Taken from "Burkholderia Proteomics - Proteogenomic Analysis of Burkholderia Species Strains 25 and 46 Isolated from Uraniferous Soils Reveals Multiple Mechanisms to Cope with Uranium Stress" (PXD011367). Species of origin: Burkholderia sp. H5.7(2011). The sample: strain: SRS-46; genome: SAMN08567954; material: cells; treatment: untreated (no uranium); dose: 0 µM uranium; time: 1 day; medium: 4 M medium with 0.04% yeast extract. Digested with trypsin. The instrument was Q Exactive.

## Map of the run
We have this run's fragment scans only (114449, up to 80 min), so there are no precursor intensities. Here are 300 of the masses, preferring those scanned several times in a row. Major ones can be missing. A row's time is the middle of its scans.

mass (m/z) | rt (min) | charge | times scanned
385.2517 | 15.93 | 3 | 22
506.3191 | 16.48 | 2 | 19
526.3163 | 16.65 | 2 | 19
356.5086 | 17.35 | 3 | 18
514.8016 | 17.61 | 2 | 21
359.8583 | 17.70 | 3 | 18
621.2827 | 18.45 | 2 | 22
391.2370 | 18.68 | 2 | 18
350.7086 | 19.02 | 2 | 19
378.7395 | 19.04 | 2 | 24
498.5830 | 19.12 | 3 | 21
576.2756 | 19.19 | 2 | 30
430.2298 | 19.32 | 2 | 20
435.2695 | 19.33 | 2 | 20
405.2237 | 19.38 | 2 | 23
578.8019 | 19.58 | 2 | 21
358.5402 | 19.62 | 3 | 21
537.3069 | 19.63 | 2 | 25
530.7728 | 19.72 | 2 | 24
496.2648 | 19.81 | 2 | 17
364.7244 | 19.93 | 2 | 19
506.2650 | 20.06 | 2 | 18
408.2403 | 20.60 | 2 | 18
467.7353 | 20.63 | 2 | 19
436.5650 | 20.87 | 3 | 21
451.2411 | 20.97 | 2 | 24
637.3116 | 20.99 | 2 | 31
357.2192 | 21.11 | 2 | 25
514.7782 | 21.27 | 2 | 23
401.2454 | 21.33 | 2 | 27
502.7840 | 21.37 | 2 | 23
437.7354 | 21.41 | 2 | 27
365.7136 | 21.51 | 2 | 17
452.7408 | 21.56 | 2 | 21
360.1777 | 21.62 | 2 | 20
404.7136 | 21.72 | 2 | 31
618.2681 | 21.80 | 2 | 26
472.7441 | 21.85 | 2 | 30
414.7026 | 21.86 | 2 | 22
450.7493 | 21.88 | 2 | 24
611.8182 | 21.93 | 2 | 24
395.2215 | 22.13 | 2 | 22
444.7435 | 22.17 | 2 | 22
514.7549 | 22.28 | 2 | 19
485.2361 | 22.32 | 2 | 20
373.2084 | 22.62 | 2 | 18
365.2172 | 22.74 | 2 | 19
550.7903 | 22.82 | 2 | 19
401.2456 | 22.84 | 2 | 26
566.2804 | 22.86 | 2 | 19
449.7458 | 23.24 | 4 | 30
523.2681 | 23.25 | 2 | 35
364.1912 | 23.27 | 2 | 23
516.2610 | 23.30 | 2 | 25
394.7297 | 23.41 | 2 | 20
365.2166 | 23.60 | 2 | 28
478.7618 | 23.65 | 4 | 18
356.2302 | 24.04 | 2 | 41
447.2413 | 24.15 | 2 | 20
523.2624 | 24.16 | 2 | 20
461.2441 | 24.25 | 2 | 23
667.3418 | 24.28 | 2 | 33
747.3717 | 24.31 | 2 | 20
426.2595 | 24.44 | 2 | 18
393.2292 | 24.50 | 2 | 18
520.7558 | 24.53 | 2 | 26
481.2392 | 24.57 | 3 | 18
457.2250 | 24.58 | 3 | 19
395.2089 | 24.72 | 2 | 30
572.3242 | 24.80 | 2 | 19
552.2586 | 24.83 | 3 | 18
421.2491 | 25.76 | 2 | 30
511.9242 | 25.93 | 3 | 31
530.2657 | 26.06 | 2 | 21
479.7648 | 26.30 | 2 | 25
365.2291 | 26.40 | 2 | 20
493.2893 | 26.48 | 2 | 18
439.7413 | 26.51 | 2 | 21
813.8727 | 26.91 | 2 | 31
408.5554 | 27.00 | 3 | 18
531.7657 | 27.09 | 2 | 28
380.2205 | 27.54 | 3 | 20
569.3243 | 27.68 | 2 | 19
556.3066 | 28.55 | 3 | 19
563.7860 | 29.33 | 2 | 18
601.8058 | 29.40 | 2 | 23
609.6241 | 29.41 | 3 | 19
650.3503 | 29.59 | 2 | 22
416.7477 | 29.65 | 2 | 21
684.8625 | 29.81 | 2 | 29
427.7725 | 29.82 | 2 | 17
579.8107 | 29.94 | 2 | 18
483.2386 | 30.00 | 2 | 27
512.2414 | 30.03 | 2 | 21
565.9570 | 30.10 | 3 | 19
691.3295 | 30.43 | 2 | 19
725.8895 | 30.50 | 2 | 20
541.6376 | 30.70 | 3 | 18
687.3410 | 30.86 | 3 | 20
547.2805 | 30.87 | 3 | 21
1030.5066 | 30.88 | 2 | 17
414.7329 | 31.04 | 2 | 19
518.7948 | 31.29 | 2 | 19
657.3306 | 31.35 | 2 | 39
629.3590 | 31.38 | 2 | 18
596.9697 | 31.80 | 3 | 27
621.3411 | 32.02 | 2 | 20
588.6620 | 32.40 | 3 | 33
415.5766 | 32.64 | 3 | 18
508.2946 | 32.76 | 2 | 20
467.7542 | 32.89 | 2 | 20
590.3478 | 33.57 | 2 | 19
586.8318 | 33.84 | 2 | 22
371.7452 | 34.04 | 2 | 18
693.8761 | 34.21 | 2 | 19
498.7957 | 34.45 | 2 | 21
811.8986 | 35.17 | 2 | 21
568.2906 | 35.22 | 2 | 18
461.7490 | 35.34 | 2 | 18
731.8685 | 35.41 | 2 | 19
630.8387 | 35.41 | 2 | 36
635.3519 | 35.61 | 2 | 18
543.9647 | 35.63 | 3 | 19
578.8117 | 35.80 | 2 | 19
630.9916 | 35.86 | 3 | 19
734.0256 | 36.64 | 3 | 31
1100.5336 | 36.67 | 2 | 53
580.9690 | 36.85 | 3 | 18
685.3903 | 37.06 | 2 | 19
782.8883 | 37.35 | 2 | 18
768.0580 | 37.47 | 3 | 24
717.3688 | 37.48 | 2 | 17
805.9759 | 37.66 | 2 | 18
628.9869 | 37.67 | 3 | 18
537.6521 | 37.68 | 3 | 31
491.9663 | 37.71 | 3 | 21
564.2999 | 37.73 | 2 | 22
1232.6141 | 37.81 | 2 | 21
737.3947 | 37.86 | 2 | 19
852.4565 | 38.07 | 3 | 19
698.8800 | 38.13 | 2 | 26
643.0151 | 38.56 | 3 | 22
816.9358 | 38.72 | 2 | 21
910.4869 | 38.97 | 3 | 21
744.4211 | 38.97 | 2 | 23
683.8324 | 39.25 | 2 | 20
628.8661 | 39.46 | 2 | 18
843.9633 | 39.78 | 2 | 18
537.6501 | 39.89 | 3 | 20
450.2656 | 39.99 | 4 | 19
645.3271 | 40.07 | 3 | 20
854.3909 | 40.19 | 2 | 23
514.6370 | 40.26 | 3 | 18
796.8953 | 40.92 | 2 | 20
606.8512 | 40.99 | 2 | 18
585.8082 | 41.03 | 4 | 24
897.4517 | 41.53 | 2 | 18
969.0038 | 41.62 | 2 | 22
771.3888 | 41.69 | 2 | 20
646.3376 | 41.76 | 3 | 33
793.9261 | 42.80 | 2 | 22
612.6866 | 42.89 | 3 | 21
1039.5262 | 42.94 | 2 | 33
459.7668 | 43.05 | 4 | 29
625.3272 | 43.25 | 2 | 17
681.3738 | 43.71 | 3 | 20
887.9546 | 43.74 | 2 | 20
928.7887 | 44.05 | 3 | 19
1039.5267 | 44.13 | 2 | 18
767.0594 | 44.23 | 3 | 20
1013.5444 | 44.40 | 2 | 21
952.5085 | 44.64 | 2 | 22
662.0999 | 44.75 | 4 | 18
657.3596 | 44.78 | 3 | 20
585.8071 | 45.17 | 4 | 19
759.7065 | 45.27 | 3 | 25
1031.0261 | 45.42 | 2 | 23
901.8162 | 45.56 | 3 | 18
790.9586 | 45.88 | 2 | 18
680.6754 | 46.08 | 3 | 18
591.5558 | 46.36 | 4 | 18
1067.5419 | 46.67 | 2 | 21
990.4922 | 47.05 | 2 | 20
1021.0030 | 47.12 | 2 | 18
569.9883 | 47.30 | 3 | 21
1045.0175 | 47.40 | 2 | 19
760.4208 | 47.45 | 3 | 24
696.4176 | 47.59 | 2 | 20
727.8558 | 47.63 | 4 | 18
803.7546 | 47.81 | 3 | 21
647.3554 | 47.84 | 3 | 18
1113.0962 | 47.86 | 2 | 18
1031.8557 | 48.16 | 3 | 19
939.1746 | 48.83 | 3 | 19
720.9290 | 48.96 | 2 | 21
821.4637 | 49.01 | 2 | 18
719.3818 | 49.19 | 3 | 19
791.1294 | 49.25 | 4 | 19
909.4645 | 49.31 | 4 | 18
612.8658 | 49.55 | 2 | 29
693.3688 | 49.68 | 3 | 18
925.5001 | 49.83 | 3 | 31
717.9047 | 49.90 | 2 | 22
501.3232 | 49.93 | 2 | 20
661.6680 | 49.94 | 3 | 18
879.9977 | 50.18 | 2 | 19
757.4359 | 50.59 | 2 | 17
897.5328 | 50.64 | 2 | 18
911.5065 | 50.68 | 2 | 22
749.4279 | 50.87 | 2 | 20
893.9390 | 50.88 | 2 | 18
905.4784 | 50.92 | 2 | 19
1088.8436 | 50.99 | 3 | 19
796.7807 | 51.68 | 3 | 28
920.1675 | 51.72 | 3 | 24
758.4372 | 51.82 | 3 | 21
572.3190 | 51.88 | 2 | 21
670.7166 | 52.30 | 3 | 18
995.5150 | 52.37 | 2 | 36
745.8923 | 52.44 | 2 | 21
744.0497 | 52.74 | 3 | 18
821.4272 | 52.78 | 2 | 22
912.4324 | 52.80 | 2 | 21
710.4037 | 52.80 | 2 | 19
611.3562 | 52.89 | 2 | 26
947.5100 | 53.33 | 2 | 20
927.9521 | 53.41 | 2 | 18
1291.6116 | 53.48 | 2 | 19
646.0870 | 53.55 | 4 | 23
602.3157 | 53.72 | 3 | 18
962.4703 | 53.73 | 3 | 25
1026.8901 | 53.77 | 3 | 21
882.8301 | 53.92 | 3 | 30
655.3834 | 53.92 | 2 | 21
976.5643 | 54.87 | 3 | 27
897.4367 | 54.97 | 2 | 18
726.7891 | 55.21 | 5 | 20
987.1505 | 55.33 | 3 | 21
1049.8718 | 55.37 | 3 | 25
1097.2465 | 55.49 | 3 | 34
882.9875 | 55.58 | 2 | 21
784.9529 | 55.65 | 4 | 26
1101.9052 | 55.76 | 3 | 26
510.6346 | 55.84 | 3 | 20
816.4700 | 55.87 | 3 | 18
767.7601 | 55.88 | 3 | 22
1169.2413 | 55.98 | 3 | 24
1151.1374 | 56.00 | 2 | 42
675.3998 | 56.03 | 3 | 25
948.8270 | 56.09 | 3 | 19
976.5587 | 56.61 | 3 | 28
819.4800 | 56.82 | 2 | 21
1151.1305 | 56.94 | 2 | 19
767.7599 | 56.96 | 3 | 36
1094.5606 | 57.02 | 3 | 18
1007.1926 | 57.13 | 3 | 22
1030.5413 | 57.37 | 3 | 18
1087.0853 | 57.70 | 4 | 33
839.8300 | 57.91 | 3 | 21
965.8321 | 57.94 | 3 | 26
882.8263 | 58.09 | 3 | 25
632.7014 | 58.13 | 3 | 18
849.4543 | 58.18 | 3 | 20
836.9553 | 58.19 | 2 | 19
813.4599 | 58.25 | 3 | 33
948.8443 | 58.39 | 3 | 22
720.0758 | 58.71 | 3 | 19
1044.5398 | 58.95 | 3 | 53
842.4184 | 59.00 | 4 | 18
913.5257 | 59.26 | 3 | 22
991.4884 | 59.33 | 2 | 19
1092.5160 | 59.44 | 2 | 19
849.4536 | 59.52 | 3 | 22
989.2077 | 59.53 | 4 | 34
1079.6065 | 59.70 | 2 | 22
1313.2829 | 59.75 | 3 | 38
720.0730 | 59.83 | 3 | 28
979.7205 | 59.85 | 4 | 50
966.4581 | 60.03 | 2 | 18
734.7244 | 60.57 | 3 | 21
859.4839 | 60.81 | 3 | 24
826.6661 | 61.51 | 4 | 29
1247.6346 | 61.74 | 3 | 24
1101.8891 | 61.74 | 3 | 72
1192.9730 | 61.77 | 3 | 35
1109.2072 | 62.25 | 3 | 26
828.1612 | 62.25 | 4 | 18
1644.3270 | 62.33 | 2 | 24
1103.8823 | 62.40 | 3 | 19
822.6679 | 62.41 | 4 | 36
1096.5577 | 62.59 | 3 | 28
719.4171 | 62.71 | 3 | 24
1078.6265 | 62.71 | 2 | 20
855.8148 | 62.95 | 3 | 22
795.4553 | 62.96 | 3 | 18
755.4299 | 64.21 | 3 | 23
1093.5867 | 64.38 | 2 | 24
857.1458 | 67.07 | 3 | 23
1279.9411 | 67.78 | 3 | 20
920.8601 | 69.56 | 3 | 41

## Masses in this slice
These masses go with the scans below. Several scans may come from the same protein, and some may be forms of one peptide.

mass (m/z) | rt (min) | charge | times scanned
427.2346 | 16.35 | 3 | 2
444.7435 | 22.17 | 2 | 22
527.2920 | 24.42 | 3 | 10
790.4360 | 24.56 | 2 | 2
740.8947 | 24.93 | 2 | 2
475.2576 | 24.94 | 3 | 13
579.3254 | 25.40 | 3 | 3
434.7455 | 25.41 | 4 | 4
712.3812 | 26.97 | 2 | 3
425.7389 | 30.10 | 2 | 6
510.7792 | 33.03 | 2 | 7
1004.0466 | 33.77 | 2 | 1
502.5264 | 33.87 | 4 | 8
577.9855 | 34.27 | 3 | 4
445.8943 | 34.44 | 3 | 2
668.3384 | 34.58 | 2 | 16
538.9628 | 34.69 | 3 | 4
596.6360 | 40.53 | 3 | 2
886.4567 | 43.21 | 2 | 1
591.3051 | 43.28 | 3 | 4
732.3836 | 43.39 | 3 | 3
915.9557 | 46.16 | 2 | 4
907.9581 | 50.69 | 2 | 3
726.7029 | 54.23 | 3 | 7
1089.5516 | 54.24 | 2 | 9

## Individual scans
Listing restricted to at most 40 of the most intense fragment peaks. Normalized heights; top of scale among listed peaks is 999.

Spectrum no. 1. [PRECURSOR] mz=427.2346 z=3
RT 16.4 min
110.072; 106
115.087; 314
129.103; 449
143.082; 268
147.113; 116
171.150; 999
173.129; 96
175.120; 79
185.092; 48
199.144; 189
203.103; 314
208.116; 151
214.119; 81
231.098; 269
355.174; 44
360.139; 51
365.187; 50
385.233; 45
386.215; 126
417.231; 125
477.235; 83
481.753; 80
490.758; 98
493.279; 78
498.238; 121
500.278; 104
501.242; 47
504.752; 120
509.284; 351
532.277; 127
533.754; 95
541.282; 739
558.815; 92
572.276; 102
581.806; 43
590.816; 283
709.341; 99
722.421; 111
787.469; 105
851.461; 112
Top hit: VVTEETKKAM[Oxidation]K 99%
Fragment annotation: 171.150 a2, 541.282 y9^2+, 129.103 y1-18, 509.284 y9-64^2+, 203.103 internal TE-28, 590.816 y10^2+, 231.098 internal TE, 199.144 b2, 532.277 y9-18^2+, 417.231 y7-18^2+, 147.113 y1, 851.461 y7, 722.421 y6, 787.469 y7-64, 490.758 y8^2+, 558.815 y10-64^2+, 481.753 y8-18^2+, 493.279 y4, 360.139 internal TEE, 365.187 y3, 581.806 y10-18^2+

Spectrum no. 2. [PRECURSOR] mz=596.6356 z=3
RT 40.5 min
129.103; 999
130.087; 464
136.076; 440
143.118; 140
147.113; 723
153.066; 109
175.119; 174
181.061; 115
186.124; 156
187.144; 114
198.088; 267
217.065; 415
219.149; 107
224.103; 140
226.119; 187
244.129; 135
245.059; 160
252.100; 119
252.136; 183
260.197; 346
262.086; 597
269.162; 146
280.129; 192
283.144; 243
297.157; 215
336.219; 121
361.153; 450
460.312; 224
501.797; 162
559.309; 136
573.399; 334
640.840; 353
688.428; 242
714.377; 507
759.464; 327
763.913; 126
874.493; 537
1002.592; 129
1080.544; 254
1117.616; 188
Top hit: M[Oxidation]NVFYDKDADLSLIK 99%
Fragment annotation: 129.103 y1-18, 147.113 y1, 262.086 b2, 874.493 y8, 714.377 y12^2+, 130.087 y1-17, 361.153 b3, 136.076 immonium Y, 640.840 y11^2+, 260.197 y2, 573.399 y5, 759.464 y7, 198.088 b2-64, 688.428 y6, 460.312 y4, 297.157 b3-64, 1117.616 y10, 501.797 y9^2+, 245.059 b2-17, 559.309 y10^2+, 244.129 internal DK, 1002.592 y9, 763.913 y13^2+, 187.144 y3^2+

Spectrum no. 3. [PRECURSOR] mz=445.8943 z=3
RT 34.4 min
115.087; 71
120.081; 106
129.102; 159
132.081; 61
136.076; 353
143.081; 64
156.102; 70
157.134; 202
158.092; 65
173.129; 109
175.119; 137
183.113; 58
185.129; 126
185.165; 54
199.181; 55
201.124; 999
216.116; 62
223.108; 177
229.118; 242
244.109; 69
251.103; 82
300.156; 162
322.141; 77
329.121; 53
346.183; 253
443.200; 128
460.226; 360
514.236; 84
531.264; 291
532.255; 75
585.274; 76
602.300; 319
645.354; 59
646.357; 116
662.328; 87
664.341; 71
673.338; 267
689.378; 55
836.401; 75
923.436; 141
Top hit: DIALSYAAANGGGR 99%
Fragment annotation: 201.124 a2, 460.226 y5, 136.076 immonium Y, 602.300 y7, 531.264 y6, 673.338 y8, 346.183 y4, 229.118 b2, 157.134 internal IA-28, 223.108 internal SY-28, 300.156 b3, 923.436 y10, 175.119 y1, 443.200 y5-17, 185.129 internal IA, 514.236 y6-17, 251.103 internal SY, 322.141 internal SYA, 585.274 y7-17, 836.401 y9, 115.087 internal AA-28, 158.092 y1-17, 143.081 internal AA

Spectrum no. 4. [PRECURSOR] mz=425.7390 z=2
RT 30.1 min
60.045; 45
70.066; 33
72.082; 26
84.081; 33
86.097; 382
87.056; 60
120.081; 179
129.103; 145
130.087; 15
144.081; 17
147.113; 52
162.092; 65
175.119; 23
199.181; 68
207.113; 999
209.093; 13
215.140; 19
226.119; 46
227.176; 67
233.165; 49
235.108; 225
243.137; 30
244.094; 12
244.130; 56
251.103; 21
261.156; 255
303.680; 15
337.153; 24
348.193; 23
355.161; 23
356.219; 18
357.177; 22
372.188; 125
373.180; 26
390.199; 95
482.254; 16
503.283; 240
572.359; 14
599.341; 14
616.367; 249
Top hit: SFILENK 99%
Fragment annotation: 207.113 a2, 86.097 immonium L/I, 261.156 y2, 616.367 y5, 503.283 y4, 235.108 b2, 120.081 immonium F, 129.103 y1-18, 372.188 y3-18, 390.199 y3, 199.181 internal IL-28, 227.176 internal IL, 87.056 immonium N, 244.130 y2-17, 147.113 y1, 60.045 a1, 84.081 immonium K-17, 243.137 y4-18^2+, 348.193 b3, 357.177 internal LEN, 356.219 internal ILE, 130.087 y1-17, 599.341 y5-17, 244.094 internal EN

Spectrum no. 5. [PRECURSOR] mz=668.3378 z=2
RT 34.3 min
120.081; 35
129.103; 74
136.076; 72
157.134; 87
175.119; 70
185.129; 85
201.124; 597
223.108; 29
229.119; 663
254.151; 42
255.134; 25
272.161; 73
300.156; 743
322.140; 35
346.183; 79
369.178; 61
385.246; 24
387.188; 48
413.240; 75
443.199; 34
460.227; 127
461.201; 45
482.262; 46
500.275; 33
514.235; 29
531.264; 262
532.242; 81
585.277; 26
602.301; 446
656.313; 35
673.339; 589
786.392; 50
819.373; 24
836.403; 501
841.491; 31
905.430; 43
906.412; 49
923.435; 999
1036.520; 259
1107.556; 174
Same neutral mass as scan 3, at another charge and at about the same time. The peaks in common include that scan's y1, y4, y5, y6, y7, y8, y9 and y10.
Top hit: DIALSYAAANGGGR 99%
Fragment annotation: 923.435 y10, 300.156 b3, 229.119 b2, 201.124 a2, 673.339 y8, 836.403 y9, 602.301 y7, 531.264 y6, 1036.520 y11, 1107.556 y12, 460.227 y5, 157.134 internal IA-28, 185.129 internal IA, 346.183 y4, 413.240 b4, 272.161 a3, 136.076 immonium Y, 175.119 y1, 906.412 y10-17, 482.262 b5-18, 905.430 y10-18, 656.313 y8-17, 322.140 internal SYA, 443.199 y5-17, 500.275 b5, 514.235 y6-17, 585.277 y7-17, 819.373 y9-17, 385.246 a4

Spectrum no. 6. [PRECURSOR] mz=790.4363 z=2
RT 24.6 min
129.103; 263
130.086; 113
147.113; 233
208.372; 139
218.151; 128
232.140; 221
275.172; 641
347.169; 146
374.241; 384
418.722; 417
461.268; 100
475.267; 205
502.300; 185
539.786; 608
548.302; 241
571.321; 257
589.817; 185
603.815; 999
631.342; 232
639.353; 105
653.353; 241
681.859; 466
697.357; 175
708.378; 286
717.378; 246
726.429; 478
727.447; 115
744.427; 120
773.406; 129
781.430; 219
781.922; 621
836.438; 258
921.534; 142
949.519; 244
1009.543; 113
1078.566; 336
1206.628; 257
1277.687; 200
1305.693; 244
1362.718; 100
Top hit: RLTAEHQIEQVGAK 99%
Fragment annotation: 603.815 b10^2+, 275.172 y3, 781.922 precursor-17^2+, 539.786 b9^2+, 681.859 b12^2+, 418.722 b7^2+, 374.241 y4, 1078.566 b9, 708.378 b6, 129.103 y1-18, 836.438 b7, 571.321 b5, 1206.628 b10, 717.378 b13^2+, 1305.693 b11, 949.519 b8, 653.353 b11^2+, 147.113 y1, 631.342 y6, 781.430 precursor-18^2+, 475.267 b8^2+, 502.300 y5, 921.534 a8, 218.151 y2, 744.427 y7, 130.086 y1-17, 1009.543 y9, 1362.718 b12

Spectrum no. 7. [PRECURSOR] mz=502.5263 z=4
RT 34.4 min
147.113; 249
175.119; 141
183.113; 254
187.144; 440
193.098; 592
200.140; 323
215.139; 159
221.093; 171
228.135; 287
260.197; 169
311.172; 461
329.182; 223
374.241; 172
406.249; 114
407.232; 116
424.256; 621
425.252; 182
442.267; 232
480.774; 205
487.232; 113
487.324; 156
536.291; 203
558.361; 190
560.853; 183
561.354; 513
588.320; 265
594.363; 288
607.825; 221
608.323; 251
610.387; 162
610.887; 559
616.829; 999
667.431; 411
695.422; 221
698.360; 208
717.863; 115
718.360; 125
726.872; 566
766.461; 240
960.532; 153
Top hit: QVTIIGYGSQGHAHALNLK 99%
Fragment annotation: 616.829 y12^2+, 424.256 b4-18, 193.098 internal GY-28, 726.872 y14^2+, 311.172 b3-18, 187.144 internal TI-28, 200.140 a2, 594.363 b6-18, 228.135 b2, 588.320 y11^2+, 608.323 y12-17^2+, 147.113 y1, 766.461 y7, 442.267 b4, 329.182 b3, 607.825 y12-18^2+, 695.422 y6, 698.360 y13^2+, 480.774 y9^2+, 536.291 y10-17^2+, 558.361 y5, 374.241 y3, 221.093 internal GY, 260.197 y2, 215.139 internal TI, 487.324 y4, 960.532 y9, 718.360 y14-17^2+, 717.863 y14-18^2+

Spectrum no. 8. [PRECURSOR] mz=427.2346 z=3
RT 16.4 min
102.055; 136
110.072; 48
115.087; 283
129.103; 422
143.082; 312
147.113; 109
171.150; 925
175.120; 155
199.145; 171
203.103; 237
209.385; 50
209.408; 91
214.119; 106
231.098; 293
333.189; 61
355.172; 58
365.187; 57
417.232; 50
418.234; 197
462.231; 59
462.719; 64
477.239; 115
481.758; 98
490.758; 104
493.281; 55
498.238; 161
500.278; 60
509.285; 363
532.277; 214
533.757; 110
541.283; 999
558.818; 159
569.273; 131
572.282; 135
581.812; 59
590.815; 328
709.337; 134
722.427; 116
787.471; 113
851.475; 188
The same precursor as scan 1 and at about the same time. The peaks in common include that scan's y1, y3, y4, y6, y7, y8^2+, y9^2+ and y10^2+.
Top hit: VVTEETKKAM[Oxidation]K 99%
Fragment annotation: 541.283 y9^2+, 171.150 a2, 129.103 y1-18, 509.285 y9-64^2+, 590.815 y10^2+, 231.098 internal TE, 203.103 internal TE-28, 532.277 y9-18^2+, 851.475 y7, 199.145 b2, 558.818 y10-64^2+, 102.055 immonium E, 722.427 y6, 787.471 y7-64, 147.113 y1, 490.758 y8^2+, 481.758 y8-18^2+, 581.812 y10-18^2+, 365.187 y3, 493.281 y4, 417.232 y7-18^2+

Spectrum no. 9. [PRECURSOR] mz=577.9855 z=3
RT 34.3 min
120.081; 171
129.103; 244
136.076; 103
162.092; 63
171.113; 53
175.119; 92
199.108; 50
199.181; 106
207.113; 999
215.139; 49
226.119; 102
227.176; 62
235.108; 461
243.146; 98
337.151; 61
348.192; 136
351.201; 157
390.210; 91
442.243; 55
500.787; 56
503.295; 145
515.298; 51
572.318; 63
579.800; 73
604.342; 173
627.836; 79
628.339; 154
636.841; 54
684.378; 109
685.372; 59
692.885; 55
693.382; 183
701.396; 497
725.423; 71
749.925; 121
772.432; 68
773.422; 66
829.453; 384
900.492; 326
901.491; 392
Top hit: SFILENKAGAPTLQSR 99%
Fragment annotation: 207.113 a2, 701.396 y6, 235.108 b2, 829.453 y8, 900.492 y9, 604.342 y5, 120.081 immonium F, 351.201 y6^2+, 503.295 y4, 348.192 b3, 199.181 internal IL-28, 226.119 internal GAP, 243.146 y4-18^2+, 175.119 y1, 390.210 y3, 772.432 y7, 227.176 internal IL, 692.885 y13^2+, 171.113 internal PT-28, 199.108 internal PT, 215.139 internal TL

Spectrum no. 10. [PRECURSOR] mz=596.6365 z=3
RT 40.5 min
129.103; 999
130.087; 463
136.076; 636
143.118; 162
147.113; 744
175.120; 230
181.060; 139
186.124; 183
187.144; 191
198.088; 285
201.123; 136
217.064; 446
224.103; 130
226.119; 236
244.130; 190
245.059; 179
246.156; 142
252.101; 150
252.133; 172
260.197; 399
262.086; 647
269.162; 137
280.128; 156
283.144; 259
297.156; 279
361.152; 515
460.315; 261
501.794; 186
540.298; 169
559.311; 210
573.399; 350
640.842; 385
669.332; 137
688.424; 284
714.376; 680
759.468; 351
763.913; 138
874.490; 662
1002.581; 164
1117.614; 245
Same precursor as scan 2 and at about the same time. Recurring here: that scan's y8, y9, y9^2+, y10, y10^2+, y11^2+, y12^2+ and y13^2+.
Top hit: M[Oxidation]NVFYDKDADLSLIK 99%
Fragment annotation: 129.103 y1-18, 147.113 y1, 714.376 y12^2+, 874.490 y8, 262.086 b2, 136.076 immonium Y, 361.152 b3, 130.087 y1-17, 260.197 y2, 640.842 y11^2+, 759.468 y7, 573.399 y5, 198.088 b2-64, 688.424 y6, 297.156 b3-64, 460.315 y4, 1117.614 y10, 559.311 y10^2+, 187.144 y3^2+, 244.130 internal DK, 501.794 y9^2+, 245.059 b2-17, 1002.581 y9, 763.913 y13^2+, 201.123 internal LS

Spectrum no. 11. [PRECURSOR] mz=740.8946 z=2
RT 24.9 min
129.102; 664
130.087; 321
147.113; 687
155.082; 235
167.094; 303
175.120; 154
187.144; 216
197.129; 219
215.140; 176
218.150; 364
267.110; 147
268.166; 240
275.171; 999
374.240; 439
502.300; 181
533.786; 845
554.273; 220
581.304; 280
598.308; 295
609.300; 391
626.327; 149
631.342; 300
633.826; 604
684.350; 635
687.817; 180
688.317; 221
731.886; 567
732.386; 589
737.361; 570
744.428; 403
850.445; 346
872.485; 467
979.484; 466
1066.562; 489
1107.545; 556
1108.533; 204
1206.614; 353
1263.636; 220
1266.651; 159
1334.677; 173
Relative to scan 6, the neutral mass is about 99.08 Da lighter. Recurring here: that scan's y1, y2, y3, y4, y5, y6 and y7. Shifted by that mass: that scan's b6 to 609.300 (b5 here), b7 to 737.361 (b6 here), b8 to 850.445 (b7 here), b9 to 979.484 (b8 here), b10 to 1107.545 (b9 here).
Top hit: LTAEH[Carbamidomethyl]QIEQVGAK 90%
Fragment annotation: 275.171 y3, 533.786 y9^2+, 147.113 y1, 129.102 y1-18, 684.350 y12^2+, 633.826 y11^2+, 732.386 precursor-17^2+, 737.361 b6, 731.886 precursor-18^2+, 1107.545 b9, 1066.562 y9, 872.485 y8, 979.484 b8, 374.240 y4, 744.428 y7, 609.300 b5, 218.150 y2, 1206.614 b10, 850.445 b7, 130.087 y1-17, 631.342 y6, 598.308 y10^2+, 581.304 a5, 268.166 b3-18, 554.273 b9^2+, 1263.636 b11, 197.129 b2-18, 187.144 a2, 502.300 y5, 215.140 b2, 1334.677 b12, 1266.651 y11

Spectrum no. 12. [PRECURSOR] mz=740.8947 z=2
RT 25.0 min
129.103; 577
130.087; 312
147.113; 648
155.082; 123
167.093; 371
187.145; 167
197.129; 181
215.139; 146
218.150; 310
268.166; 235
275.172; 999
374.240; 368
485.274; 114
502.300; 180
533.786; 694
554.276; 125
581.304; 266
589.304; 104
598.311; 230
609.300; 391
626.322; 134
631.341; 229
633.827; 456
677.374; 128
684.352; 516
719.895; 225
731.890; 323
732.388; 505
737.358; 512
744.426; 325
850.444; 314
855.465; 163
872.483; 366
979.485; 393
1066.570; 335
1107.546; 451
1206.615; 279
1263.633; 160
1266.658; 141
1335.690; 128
Same precursor as scan 11 and at about the same time. The peaks in common include scan 11's y7, y8, y9, y9^2+, y10^2+, y11, y11^2+ and y12^2+.
Top hit: LTAEH[Carbamidomethyl]QIEQVGAK 90%
Fragment annotation: 275.172 y3, 533.786 y9^2+, 147.113 y1, 129.103 y1-18, 684.352 y12^2+, 737.358 b6, 732.388 precursor-18^2+ iso1, 633.827 y11^2+, 1107.546 b9, 979.485 b8, 609.300 b5, 374.240 y4, 872.483 y8, 1066.570 y9, 744.426 y7, 731.890 precursor-18^2+, 850.444 b7, 130.087 y1-17, 218.150 y2, 1206.615 b10, 581.304 a5, 268.166 b3-18, 598.311 y10^2+, 631.341 y6, 197.129 b2-18, 502.300 y5, 187.145 a2, 855.465 y8-17, 1263.633 b11, 215.139 b2, 1266.658 y11, 554.276 b9^2+, 485.274 y5-17, 589.304 y10-18^2+

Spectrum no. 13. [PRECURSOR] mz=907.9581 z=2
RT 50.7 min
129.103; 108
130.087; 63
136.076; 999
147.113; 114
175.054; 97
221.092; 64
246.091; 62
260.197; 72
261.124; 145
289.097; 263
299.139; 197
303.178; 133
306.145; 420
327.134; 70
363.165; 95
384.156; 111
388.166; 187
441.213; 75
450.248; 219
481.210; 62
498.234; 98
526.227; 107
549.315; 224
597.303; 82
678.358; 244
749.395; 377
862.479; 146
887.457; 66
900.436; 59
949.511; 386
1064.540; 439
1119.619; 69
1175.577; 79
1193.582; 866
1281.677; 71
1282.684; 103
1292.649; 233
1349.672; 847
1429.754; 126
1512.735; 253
Top hit: [Carbamyl]-MNVFYDKDADLSLIK 40%; or other 60%
Fragment annotation: 136.076 immonium Y, 289.097 b2, 388.166 b3, 147.113 y1, 129.103 y1-18, 175.054 b1, 260.197 y2, 130.087 y1-17

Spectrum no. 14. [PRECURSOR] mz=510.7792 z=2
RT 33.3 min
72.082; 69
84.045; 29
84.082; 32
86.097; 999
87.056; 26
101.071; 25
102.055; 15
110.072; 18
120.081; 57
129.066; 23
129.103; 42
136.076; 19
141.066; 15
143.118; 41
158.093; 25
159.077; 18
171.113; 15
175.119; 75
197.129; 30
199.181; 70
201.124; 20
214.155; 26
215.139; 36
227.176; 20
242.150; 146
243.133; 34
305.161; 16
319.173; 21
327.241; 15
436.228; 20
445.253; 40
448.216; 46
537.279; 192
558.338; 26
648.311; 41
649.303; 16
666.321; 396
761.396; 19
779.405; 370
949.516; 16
Top hit: AGIIETNFR 99%
Fragment annotation: 86.097 immonium L/I, 666.321 y5, 779.405 y6, 537.279 y4, 242.150 b3, 175.119 y1, 199.181 internal II-28, 120.081 immonium F, 648.311 y5-18, 143.118 internal GI-28, 215.139 internal IE-28, 243.133 internal IE, 84.045 immonium E-18, 214.155 a3, 87.056 immonium N, 158.093 y1-17, 101.071 a2, 129.066 b2, 227.176 internal II, 436.228 y3, 761.396 y6-18, 305.161 y2-17, 949.516 y8, 102.055 immonium E, 171.113 internal GI

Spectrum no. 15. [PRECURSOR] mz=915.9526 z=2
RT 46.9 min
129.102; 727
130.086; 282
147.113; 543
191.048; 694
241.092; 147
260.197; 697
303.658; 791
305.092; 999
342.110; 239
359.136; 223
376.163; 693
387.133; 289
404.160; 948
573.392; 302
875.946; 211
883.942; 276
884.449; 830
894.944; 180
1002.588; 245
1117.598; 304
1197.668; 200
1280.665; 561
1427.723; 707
Relative to scan 10, this peptide measures about 43.00 Da heavier. Shared peaks include scan 10's y1, y2, y5, y9 and y10. Shifted by that mass: that scan's b2 to 305.092, b3 to 404.160.
Top hit: [Carbamyl]-M[Oxidation]NVFYDKDADLSLIK 90%
Fragment annotation: 305.092 b2, 404.160 b3, 129.102 y1-18, 1427.723 y12, 260.197 y2, 191.048 b1, 376.163 a3, 1280.665 y11, 147.113 y1, 1117.598 y10, 573.392 y5, 387.133 b3-17, 130.086 y1-17, 1002.588 y9, 241.092 b2-64

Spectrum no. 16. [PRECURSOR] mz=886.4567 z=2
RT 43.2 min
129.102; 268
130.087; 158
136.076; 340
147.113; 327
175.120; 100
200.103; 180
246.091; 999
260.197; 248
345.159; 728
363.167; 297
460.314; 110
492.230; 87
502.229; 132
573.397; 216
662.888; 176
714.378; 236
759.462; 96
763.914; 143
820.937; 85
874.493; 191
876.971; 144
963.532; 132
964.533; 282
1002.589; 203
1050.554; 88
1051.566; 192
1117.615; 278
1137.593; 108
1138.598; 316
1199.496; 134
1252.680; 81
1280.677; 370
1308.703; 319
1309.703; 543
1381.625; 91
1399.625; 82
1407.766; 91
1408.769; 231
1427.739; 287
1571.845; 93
Relative to scan 2, this peptide measures about 15.99 Da lighter. The peaks in common include that scan's y4, y5, y7, y8, y9, y10, y12^2+ and y13^2+. Shifted by that mass: that scan's b3 to 345.159.
Top hit: MNVFYDKDADLSLIK 99%
Fragment annotation: 246.091 b2, 345.159 b3, 1280.677 y11, 136.076 immonium Y, 147.113 y1, 1427.739 y12, 1117.615 y10, 129.102 y1-18, 260.197 y2, 714.378 y12^2+, 573.397 y5, 1002.589 y9, 874.493 y8, 130.087 y1-17, 763.914 y13^2+, 1199.496 b10, 460.314 y4, 759.462 y7, 1381.625 b12-18, 492.230 b4, 820.937 y14^2+, 1399.625 b12

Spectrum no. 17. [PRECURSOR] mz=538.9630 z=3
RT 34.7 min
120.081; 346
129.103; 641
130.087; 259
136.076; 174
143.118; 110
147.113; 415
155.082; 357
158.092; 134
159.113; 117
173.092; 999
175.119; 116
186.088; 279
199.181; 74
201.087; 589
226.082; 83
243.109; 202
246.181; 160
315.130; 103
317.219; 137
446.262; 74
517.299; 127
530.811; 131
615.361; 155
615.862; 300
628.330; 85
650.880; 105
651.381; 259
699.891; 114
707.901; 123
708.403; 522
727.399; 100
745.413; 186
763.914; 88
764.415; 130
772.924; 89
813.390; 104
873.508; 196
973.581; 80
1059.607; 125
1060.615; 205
Top hit: AENAGLSVKEVAEAVK 99%
Fragment annotation: 173.092 a2, 129.103 y1-18, 201.087 b2, 147.113 y1, 186.088 internal NA, 130.087 y1-17, 243.109 internal NAG, 873.508 y8, 745.413 y7, 246.181 y2, 615.361 y12^2+, 317.219 y3, 158.092 internal NA-28, 764.415 y15-17^2+ iso1, 517.299 y5, 1059.607 y10, 707.901 y14^2+, 159.113 y3^2+, 650.880 y13^2+, 315.130 b3, 727.399 y7-18, 763.914 y15-17^2+, 446.262 y4

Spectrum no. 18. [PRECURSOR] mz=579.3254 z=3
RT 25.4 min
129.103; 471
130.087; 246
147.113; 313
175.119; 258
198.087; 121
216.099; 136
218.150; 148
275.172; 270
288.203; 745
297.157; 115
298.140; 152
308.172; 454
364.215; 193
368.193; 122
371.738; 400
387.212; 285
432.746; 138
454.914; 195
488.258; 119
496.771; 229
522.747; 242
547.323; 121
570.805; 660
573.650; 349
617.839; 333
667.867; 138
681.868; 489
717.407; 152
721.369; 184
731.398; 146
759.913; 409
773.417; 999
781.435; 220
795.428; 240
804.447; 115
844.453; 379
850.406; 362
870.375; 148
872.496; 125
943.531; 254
Relative to scan 6, the neutral mass is about 156.10 Da heavier. Shared peaks include scan 6's y1, y2 and y3. Moved by the same mass, divided by the ion's charge: scan 6's b7^2+ to 496.771 (b8^2+ here), b9^2+ to 617.839 (b10^2+ here), b10^2+ to 681.868 (b11^2+ here), b11^2+ to 731.398 (b12^2+ here), b12^2+ to 759.913 (b13^2+ here).
Top hit: RRLTAEHQIEQVGAK 99%
Fragment annotation: 681.868 b11^2+, 129.103 y1-18, 759.913 b13^2+, 573.650 precursor-17^3+, 617.839 b10^2+, 147.113 y1, 275.172 y3, 130.087 y1-17, 795.428 b14^2+, 496.771 b8^2+, 781.435 y14-18^2+, 364.215 b6^2+, 218.150 y2, 731.398 b12^2+, 432.746 b7^2+, 488.258 b8-17^2+

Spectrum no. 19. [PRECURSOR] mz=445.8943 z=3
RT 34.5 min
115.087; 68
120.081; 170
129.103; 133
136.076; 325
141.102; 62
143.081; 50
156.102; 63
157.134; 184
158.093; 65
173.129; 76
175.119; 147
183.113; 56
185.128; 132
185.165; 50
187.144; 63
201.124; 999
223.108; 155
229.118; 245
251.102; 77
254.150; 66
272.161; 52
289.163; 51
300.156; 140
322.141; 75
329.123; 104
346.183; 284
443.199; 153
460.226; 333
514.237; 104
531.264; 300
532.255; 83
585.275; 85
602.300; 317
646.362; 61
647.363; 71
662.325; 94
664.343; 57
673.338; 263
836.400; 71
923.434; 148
Same precursor as scan 3 and at about the same time. Shared peaks include that scan's y1, y4, y5, y6, y7, y8, y9 and y10.
Top hit: DIALSYAAANGGGR 99%
Fragment annotation: 201.124 a2, 460.226 y5, 136.076 immonium Y, 602.300 y7, 531.264 y6, 346.183 y4, 673.338 y8, 229.118 b2, 157.134 internal IA-28, 223.108 internal SY-28, 443.199 y5-17, 923.434 y10, 175.119 y1, 300.156 b3, 185.128 internal IA, 514.237 y6-17, 585.275 y7-17, 251.102 internal SY, 322.141 internal SYA, 836.400 y9, 115.087 internal AA-28, 158.093 y1-17, 272.161 a3, 289.163 y3, 143.081 internal AA

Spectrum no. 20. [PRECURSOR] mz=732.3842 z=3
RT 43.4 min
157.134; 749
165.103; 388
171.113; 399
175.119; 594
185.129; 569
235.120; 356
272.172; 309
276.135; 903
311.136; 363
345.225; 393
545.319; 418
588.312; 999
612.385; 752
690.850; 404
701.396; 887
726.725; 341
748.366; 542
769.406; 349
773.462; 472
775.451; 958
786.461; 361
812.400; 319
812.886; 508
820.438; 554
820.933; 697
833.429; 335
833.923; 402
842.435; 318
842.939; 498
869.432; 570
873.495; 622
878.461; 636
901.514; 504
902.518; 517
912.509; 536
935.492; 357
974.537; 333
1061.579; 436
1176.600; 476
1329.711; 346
Top hit: [Gln->pyro-Glu]-QGSALAFAHGFNVHYGAVIPR 90%
Fragment annotation: 775.451 y7, 612.385 y6, 878.461 y16^2+, 175.119 y1, 912.509 y8, 842.939 y15^2+, 769.406 y14^2+, 1329.711 y12, 272.172 y2
Likely co-fragmented peptide: AIFQLENGFDSTSGALGQGKR (3+), giving 185.129 b2, 545.319 y5, 786.461 y8, 873.495 y9, 974.537 y10, 1061.579 y11, 1176.600 y12

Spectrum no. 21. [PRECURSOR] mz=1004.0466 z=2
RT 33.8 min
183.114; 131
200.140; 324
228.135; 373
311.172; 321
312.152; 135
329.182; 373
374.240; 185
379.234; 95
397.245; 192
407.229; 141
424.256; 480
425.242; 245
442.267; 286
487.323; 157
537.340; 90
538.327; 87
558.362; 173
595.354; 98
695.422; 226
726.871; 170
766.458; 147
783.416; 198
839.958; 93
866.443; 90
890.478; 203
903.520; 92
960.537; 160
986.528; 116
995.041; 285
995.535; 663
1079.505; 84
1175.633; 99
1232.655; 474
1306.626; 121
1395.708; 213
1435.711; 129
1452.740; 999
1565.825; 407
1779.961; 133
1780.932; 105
Same neutral mass as scan 7, in a different charge state. Recurring here: that scan's b4, y3, y4, y5, y6, y7, y9 and y14^2+.
Top hit: QVTIIGYGSQGHAHALNLK 99%
Fragment annotation: 1452.740 y14, 995.535 precursor-17^2+, 424.256 b4-18, 1232.655 y12, 1565.825 y15, 228.135 b2, 329.182 b3, 200.140 a2, 311.172 b3-18, 442.267 b4, 995.041 precursor-18^2+, 425.242 b4-17, 695.422 y6, 1395.708 y13, 890.478 y17^2+, 783.416 y15^2+, 374.240 y3, 558.362 y5, 726.871 y14^2+, 960.537 y9, 487.323 y4, 766.458 y7, 312.152 b3-17, 1779.961 y17, 1435.711 y14-17, 1175.633 y11, 595.354 b6-17, 839.958 y16^2+, 903.520 y8, 537.340 b5-18, 538.327 b5-17

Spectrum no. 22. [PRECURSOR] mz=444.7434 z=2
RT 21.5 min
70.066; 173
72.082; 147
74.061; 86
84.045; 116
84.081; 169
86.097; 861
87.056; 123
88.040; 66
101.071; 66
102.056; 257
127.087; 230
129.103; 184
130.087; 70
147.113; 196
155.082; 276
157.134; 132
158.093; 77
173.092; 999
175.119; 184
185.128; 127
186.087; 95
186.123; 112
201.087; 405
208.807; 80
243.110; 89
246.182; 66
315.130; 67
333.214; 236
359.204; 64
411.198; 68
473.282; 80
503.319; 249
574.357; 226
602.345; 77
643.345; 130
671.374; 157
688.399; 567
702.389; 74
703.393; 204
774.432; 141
Compared with scan 17, the neutral mass is about 726.39 Da lighter. Recurring here: that scan's b2, b3, y1 and y2. Shifted by that mass: that scan's y10 to 333.214 (y3 here).
Top hit: AENAGLSVK 99%
Fragment annotation: 173.092 a2, 86.097 immonium L/I, 688.399 y7, 201.087 b2, 102.056 immonium E, 503.319 y5, 333.214 y3, 574.357 y6, 147.113 y1, 129.103 y1-18, 84.081 immonium K-17, 671.374 y7-17, 72.082 immonium V, 87.056 immonium N, 84.045 immonium E-18, 186.087 internal NA, 243.110 internal NAG, 158.093 internal NA-28, 130.087 y1-17, 315.130 b3, 246.182 y2

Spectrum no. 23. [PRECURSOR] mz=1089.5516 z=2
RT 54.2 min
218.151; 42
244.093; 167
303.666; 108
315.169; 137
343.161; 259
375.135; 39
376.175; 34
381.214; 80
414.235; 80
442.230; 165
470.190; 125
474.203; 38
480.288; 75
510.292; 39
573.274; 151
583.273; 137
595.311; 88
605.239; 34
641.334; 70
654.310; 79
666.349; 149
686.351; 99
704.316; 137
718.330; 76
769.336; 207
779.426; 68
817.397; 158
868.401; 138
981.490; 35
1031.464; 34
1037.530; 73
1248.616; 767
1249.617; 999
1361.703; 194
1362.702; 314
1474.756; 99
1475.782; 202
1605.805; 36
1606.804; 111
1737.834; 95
Top hit: GADVVMMLLPDEQIADVYAK 99%
Fragment annotation: 1249.617 y11 iso1, 1248.616 y11, 1362.702 y12 iso1, 343.161 b4, 1361.703 y12, 244.093 b3, 442.230 b5, 817.397 b8, 573.274 b6, 666.349 y6, 583.273 internal PDEQI, 704.316 b7, 315.169 a4, 470.190 internal PDEQ, 1474.756 y13, 595.311 y5, 381.214 y3, 414.235 a5, 654.310 internal PDEQIA, 480.288 y4, 779.426 y7, 218.151 y2, 1605.805 y14, 376.175 internal MML

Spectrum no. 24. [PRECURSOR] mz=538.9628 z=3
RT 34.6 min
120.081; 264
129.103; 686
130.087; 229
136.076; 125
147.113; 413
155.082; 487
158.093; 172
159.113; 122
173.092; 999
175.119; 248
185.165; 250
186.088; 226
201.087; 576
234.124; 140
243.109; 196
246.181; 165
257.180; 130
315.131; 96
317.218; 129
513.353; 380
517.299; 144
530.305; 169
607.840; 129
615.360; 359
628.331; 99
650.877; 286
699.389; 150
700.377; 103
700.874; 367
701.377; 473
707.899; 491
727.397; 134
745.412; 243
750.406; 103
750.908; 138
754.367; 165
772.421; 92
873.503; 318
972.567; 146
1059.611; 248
The same precursor as scan 17 and at about the same time. The peaks in common include scan 17's y3^2+, y5, y7, y8, y10, y12^2+, y13^2+ and y14^2+.
Top hit: AENAGLSVKEVAEAVK 99%
Fragment annotation: 173.092 a2, 129.103 y1-18, 201.087 b2, 707.899 y14^2+, 147.113 y1, 615.360 y12^2+, 873.503 y8, 650.877 y13^2+, 1059.611 y10, 745.412 y7, 130.087 y1-17, 186.088 internal NA, 243.109 internal NAG, 158.093 internal NA-28, 530.305 y10^2+, 246.181 y2, 699.389 y14-17^2+, 972.567 y9, 517.299 y5, 727.397 y7-18, 317.218 y3, 159.113 y3^2+, 315.131 b3, 772.421 y15^2+

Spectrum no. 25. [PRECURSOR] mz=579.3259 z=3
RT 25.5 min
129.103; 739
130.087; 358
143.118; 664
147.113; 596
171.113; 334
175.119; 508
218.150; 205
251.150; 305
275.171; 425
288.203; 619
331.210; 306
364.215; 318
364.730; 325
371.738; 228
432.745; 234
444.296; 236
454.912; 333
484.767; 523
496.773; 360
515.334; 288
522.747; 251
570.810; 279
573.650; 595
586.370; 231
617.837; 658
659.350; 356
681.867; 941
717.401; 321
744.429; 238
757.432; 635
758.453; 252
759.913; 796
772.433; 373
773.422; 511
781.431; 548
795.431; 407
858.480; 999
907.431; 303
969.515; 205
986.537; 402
The same precursor as scan 18 and at about the same time. Shared peaks include that scan's b8^2+, b10^2+, b11^2+, b13^2+, b14^2+, y1, y2 and y3.
Top hit: RRLTAEHQIEQVGAK 99%
Fragment annotation: 681.867 b11^2+, 759.913 b13^2+, 129.103 y1-18, 617.837 b10^2+, 147.113 y1, 573.650 precursor-17^3+, 781.431 y14-18^2+, 275.171 y3, 795.431 b14^2+, 496.773 b8^2+, 130.087 y1-17, 364.215 b6^2+, 744.429 y7, 432.745 b7^2+, 218.150 y2

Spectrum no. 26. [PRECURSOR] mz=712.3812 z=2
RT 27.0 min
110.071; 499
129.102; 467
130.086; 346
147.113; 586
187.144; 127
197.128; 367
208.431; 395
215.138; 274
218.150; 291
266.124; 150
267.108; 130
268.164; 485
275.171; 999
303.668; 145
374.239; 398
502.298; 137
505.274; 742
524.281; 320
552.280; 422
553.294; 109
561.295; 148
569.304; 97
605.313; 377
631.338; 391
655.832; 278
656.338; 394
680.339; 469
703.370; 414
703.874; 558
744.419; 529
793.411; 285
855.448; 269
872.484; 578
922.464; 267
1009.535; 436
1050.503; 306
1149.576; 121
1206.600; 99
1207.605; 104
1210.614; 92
Compared with scan 11, the neutral mass is about 57.03 Da lighter. The peaks in common include scan 11's y1, y2, y3, y4, y5, y6, y7 and y8. Shifted by that mass: that scan's b5 to 552.280, b6 to 680.339, b7 to 793.411, b8 to 922.464, b9 to 1050.503.
Top hit: LTAEHQIEQVGAK 99%
Fragment annotation: 275.171 y3, 505.274 y9^2+, 147.113 y1, 872.484 y8, 703.874 precursor-17^2+, 744.419 y7, 110.071 immonium H, 268.164 b3-18, 680.339 b6, 129.102 y1-18, 1009.535 y9, 552.280 b5, 703.370 precursor-18^2+, 374.239 y4, 656.338 y12^2+ iso1, 631.338 y6, 605.313 y11^2+, 197.128 b2-18, 130.086 y1-17, 524.281 a5, 1050.503 b9, 218.150 y2, 793.411 b7, 655.832 y12^2+, 215.138 b2, 855.448 y8-17, 922.464 b8, 266.124 internal HQ, 502.298 y5, 267.108 internal EH, 187.144 a2, 1149.576 b10, 1207.605 b11 iso1, 1206.600 b11

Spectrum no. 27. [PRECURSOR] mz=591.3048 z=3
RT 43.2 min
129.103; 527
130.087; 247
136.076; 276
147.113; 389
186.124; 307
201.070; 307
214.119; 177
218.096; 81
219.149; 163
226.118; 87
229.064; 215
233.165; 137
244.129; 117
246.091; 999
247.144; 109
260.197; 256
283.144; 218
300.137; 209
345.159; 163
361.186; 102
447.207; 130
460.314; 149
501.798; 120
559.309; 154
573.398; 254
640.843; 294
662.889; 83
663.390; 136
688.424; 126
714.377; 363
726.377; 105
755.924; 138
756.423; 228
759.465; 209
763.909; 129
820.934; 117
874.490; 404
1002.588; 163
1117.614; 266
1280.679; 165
Same neutral mass as scan 16, in a different charge state and at about the same time. Shared peaks include that scan's y7, y8, y9, y10, y11, y12^2+, y13^2+ and y14^2+.
Top hit: MNVFYDKDADLSLIK 99%
Fragment annotation: 246.091 b2, 129.103 y1-18, 874.490 y8, 147.113 y1, 714.377 y12^2+, 186.124 internal NV-28, 640.843 y11^2+, 136.076 immonium Y, 1117.614 y10, 260.197 y2, 573.398 y5, 130.087 y1-17, 229.064 b2-17, 759.465 y7, 214.119 internal NV, 1280.679 y11, 219.149 internal VF-28, 345.159 b3, 1002.588 y9, 559.309 y10^2+, 460.314 y4, 763.909 y13^2+, 688.424 y6, 501.798 y9^2+, 244.129 internal DK, 820.934 y14^2+, 247.144 internal VF, 361.186 internal NVF, 218.096 a2

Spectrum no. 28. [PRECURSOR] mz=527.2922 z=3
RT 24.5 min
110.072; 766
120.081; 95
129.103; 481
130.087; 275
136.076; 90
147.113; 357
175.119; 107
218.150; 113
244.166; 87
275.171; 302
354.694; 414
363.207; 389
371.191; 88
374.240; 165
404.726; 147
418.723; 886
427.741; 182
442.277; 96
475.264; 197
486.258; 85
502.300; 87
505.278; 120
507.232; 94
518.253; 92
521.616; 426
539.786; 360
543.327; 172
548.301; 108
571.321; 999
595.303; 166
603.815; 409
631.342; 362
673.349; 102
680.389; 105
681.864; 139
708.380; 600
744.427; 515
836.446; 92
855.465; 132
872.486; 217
Same neutral mass as scan 6, in a different charge state and at about the same time. Shared peaks include that scan's b12^2+, y1, y2, y3, y4, y5, y6 and y7.
Top hit: RLTAEHQIEQVGAK 99%
Fragment annotation: 571.321 b5, 418.723 b7^2+, 110.072 immonium H, 708.380 b6, 744.427 y7, 129.103 y1-18, 521.616 precursor-17^3+, 354.694 b6^2+, 603.815 b10^2+, 631.342 y6, 539.786 b9^2+, 147.113 y1, 275.171 y3, 130.087 y1-17, 872.486 y8, 475.264 b8^2+, 427.741 y8-18^2+, 543.327 a5, 595.303 b10-17^2+, 374.240 y4, 681.864 b12^2+, 855.465 y8-17, 505.278 y9^2+, 218.150 y2, 680.389 a6, 673.349 b12-17^2+, 442.277 b4, 836.446 b7, 371.191 internal QIE, 502.300 y5

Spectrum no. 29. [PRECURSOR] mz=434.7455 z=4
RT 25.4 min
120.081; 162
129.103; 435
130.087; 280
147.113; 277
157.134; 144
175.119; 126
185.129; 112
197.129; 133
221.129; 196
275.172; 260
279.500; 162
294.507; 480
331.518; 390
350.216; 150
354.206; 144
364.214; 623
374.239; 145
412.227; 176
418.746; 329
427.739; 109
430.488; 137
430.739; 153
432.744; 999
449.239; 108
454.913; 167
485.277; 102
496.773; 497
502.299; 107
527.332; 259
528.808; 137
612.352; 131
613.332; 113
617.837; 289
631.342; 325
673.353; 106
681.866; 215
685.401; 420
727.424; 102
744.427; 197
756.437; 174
Same neutral mass as scan 18, in a different charge state and at about the same time. The peaks in common include that scan's b6^2+, b7^2+, b8^2+, b10^2+, b11^2+, y1 and y3.
Top hit: RRLTAEHQIEQVGAK 99%
Fragment annotation: 432.744 b7^2+, 364.214 b6^2+, 496.773 b8^2+, 129.103 y1-18, 331.518 b8^3+, 631.342 y6, 617.837 b10^2+, 130.087 y1-17, 147.113 y1, 275.172 y3, 681.866 b11^2+, 744.427 y7, 412.227 b10^3+, 454.913 b11^3+, 430.739 precursor-17^4+ iso1, 374.239 y4, 430.488 precursor-17^4+, 613.332 y6-18, 427.739 y8-18^2+, 502.299 y5, 673.353 b11-17^2+, 727.424 b6, 485.277 y5-17

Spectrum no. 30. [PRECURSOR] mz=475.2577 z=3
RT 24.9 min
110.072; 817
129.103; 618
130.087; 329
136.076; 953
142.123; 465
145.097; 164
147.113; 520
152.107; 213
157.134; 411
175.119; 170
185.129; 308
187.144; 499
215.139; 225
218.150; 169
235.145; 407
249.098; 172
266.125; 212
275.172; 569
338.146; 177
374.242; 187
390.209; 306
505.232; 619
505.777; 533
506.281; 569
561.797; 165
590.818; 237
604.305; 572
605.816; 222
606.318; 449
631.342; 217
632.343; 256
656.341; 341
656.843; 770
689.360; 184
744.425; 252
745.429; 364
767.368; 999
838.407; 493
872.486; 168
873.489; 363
The same neutral mass as scan 26, at another charge, but 2 min earlier. The peaks in common include scan 26's b2, y1, y2, y3, y4, y6, y7 and y8.
Top hit: LTAEHQIEQVGAK 99%
Fragment annotation: 110.072 immonium H, 129.103 y1-18, 275.172 y3, 147.113 y1, 187.144 a2, 130.087 y1-17, 744.425 y7, 215.139 b2, 631.342 y6, 374.242 y4, 338.146 internal AEH, 218.150 y2, 872.486 y8
Likely co-fragmented peptide: LAYVDQSR (2+), giving 175.119 y1, 185.129 b2, 390.209 y3, 604.305 y5, 767.368 y6, 838.407 y7

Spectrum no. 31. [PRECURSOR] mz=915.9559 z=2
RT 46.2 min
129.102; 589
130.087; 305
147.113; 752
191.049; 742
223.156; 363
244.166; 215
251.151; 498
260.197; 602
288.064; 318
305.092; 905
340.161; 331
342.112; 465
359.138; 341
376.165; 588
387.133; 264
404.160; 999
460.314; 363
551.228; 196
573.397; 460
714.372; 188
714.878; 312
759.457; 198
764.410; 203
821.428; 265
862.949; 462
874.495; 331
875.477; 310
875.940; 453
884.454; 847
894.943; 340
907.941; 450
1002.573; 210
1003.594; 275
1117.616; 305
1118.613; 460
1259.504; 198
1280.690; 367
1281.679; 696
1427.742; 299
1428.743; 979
The same precursor as scan 15. Shared peaks include scan 15's b1, b2, b3, y1, y2, y5, y10 and y12.
Top hit: [Carbamyl]-M[Oxidation]NVFYDKDADLSLIK 90%
Fragment annotation: 404.160 b3, 305.092 b2, 147.113 y1, 191.049 b1, 260.197 y2, 129.102 y1-18, 376.165 a3, 573.397 y5, 460.314 y4, 340.161 b3-64, 874.495 y8, 288.064 b2-17, 714.878 y12^2+ iso1, 1117.616 y10, 130.087 y1-17, 1427.742 y12, 387.133 b3-17, 759.457 y7, 551.228 b4, 714.372 y12^2+

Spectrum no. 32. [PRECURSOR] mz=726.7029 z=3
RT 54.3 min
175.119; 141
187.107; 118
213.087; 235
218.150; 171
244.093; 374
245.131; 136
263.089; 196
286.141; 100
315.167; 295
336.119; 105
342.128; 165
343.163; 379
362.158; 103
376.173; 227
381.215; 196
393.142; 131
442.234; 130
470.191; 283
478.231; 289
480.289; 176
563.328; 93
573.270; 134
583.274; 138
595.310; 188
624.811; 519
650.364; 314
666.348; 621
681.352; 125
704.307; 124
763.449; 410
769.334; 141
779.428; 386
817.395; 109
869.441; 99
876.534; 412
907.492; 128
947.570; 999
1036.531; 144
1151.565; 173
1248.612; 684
Same neutral mass as scan 23, in a different charge state and at about the same time. The peaks in common include scan 23's b7, b8, y2, y3, y5, y6, y7 and y11.
Top hit: GADVVMMLLPDEQIADVYAK 99%
Fragment annotation: 1248.612 y11, 666.348 y6, 624.811 y11^2+, 779.428 y7, 343.163 b4, 244.093 b3, 315.167 a4, 470.191 internal PDEQ, 213.087 internal PD, 376.173 internal MML, 263.089 internal MM, 381.215 y3, 595.310 y5, 1151.565 y10, 218.150 y2, 342.128 internal PDE, 1036.531 y9, 583.274 internal PDEQI, 245.131 internal ML, 573.270 b6, 442.234 b5, 907.492 y8, 681.352 y12^2+, 704.307 b7, 817.395 b8, 362.158 internal VMM, 286.141 internal ADV
Likely co-fragmented peptide: YGDGLALLSFLQR (2+), giving 175.119 y1, 336.119 b3, 393.142 b4, 563.328 y4, 650.364 y5, 763.449 y6, 876.534 y7, 947.570 y8

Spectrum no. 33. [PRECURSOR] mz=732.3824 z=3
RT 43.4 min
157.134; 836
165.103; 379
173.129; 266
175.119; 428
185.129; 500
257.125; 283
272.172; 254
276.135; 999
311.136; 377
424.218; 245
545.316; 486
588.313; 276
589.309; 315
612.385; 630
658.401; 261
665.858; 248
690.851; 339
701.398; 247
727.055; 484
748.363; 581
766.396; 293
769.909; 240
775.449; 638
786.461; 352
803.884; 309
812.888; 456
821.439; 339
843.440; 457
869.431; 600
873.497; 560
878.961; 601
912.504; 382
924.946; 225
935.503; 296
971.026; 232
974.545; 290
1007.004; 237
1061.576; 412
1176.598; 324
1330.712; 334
Same precursor as scan 20 and at about the same time. Shared peaks include that scan's y1, y2, y6, y7 and y8.
Top hit: [Gln->pyro-Glu]-QGSALAFAHGFNVHYGAVIPR 90%
Fragment annotation: 775.449 y7, 612.385 y6, 175.119 y1, 912.504 y8, 272.172 y2
Likely co-fragmented peptide: AIFQLENGFDSTSGALGQGKR (3+), giving 185.129 b2, 545.316 y5, 658.401 y6, 786.461 y8, 873.497 y9, 974.545 y10, 1061.576 y11, 1176.598 y12

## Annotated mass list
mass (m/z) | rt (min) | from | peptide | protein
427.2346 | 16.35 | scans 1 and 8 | VVTEETKKAM[Oxidation]K | a variant or close relative of ilvC
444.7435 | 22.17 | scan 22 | AENAGLSVK | ilvC
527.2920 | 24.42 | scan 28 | RLTAEHQIEQVGAK | ilvC
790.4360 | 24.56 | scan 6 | RLTAEHQIEQVGAK | ilvC
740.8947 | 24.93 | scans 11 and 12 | LTAEH[Carbamidomethyl]QIEQVGAK | ilvC
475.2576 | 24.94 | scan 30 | LTAEHQIEQVGAK | ilvC
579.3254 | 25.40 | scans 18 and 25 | RRLTAEHQIEQVGAK | ilvC
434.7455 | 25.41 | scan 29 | RRLTAEHQIEQVGAK | ilvC
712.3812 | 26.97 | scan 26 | LTAEHQIEQVGAK | ilvC
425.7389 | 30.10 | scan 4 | SFILENK | ilvC
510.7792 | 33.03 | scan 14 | AGIIETNFR | ilvC
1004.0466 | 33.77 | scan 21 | QVTIIGYGSQGHAHALNLK | ilvC
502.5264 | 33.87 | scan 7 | QVTIIGYGSQGHAHALNLK | ilvC
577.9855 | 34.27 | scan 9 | SFILENKAGAPTLQSR | ilvC
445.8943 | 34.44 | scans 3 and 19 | DIALSYAAANGGGR | ilvC
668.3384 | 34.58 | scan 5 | DIALSYAAANGGGR | ilvC
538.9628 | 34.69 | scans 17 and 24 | AENAGLSVKEVAEAVK | ilvC
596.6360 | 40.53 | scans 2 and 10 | M[Oxidation]NVFYDKDADLSLIK | ilvC
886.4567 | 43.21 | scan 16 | MNVFYDKDADLSLIK | ilvC
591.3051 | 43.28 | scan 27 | MNVFYDKDADLSLIK | ilvC
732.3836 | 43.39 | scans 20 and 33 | [Gln->pyro-Glu]-QGSALAFAHGFNVHYGAVIPR | ilvC
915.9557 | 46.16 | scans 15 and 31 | [Carbamyl]-M[Oxidation]NVFYDKDADLSLIK | ilvC
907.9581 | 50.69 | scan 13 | [Carbamyl]-MNVFYDKDADLSLIK (only a guess) | ilvC, if the peptide is right
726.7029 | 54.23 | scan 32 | GADVVMMLLPDEQIADVYAK | ilvC
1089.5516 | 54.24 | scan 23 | GADVVMMLLPDEQIADVYAK | ilvC

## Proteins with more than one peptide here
- Scans 1, 2, 3, 4, 5, 6, 7, 8, 9, 10, 11, 12, 14, 15, 16, 17, 18, 19, 20, 21, 22, 23, 24, 25, 26, 27, 28, 29, 30, 31, 32 and 33: 14 peptides of Ketol-acid reductoisomerase (NADP(+)) (ilvC, A0A102RJE1, Burkholderia cepacia) or of its close relatives. Scan 13 may belong here too.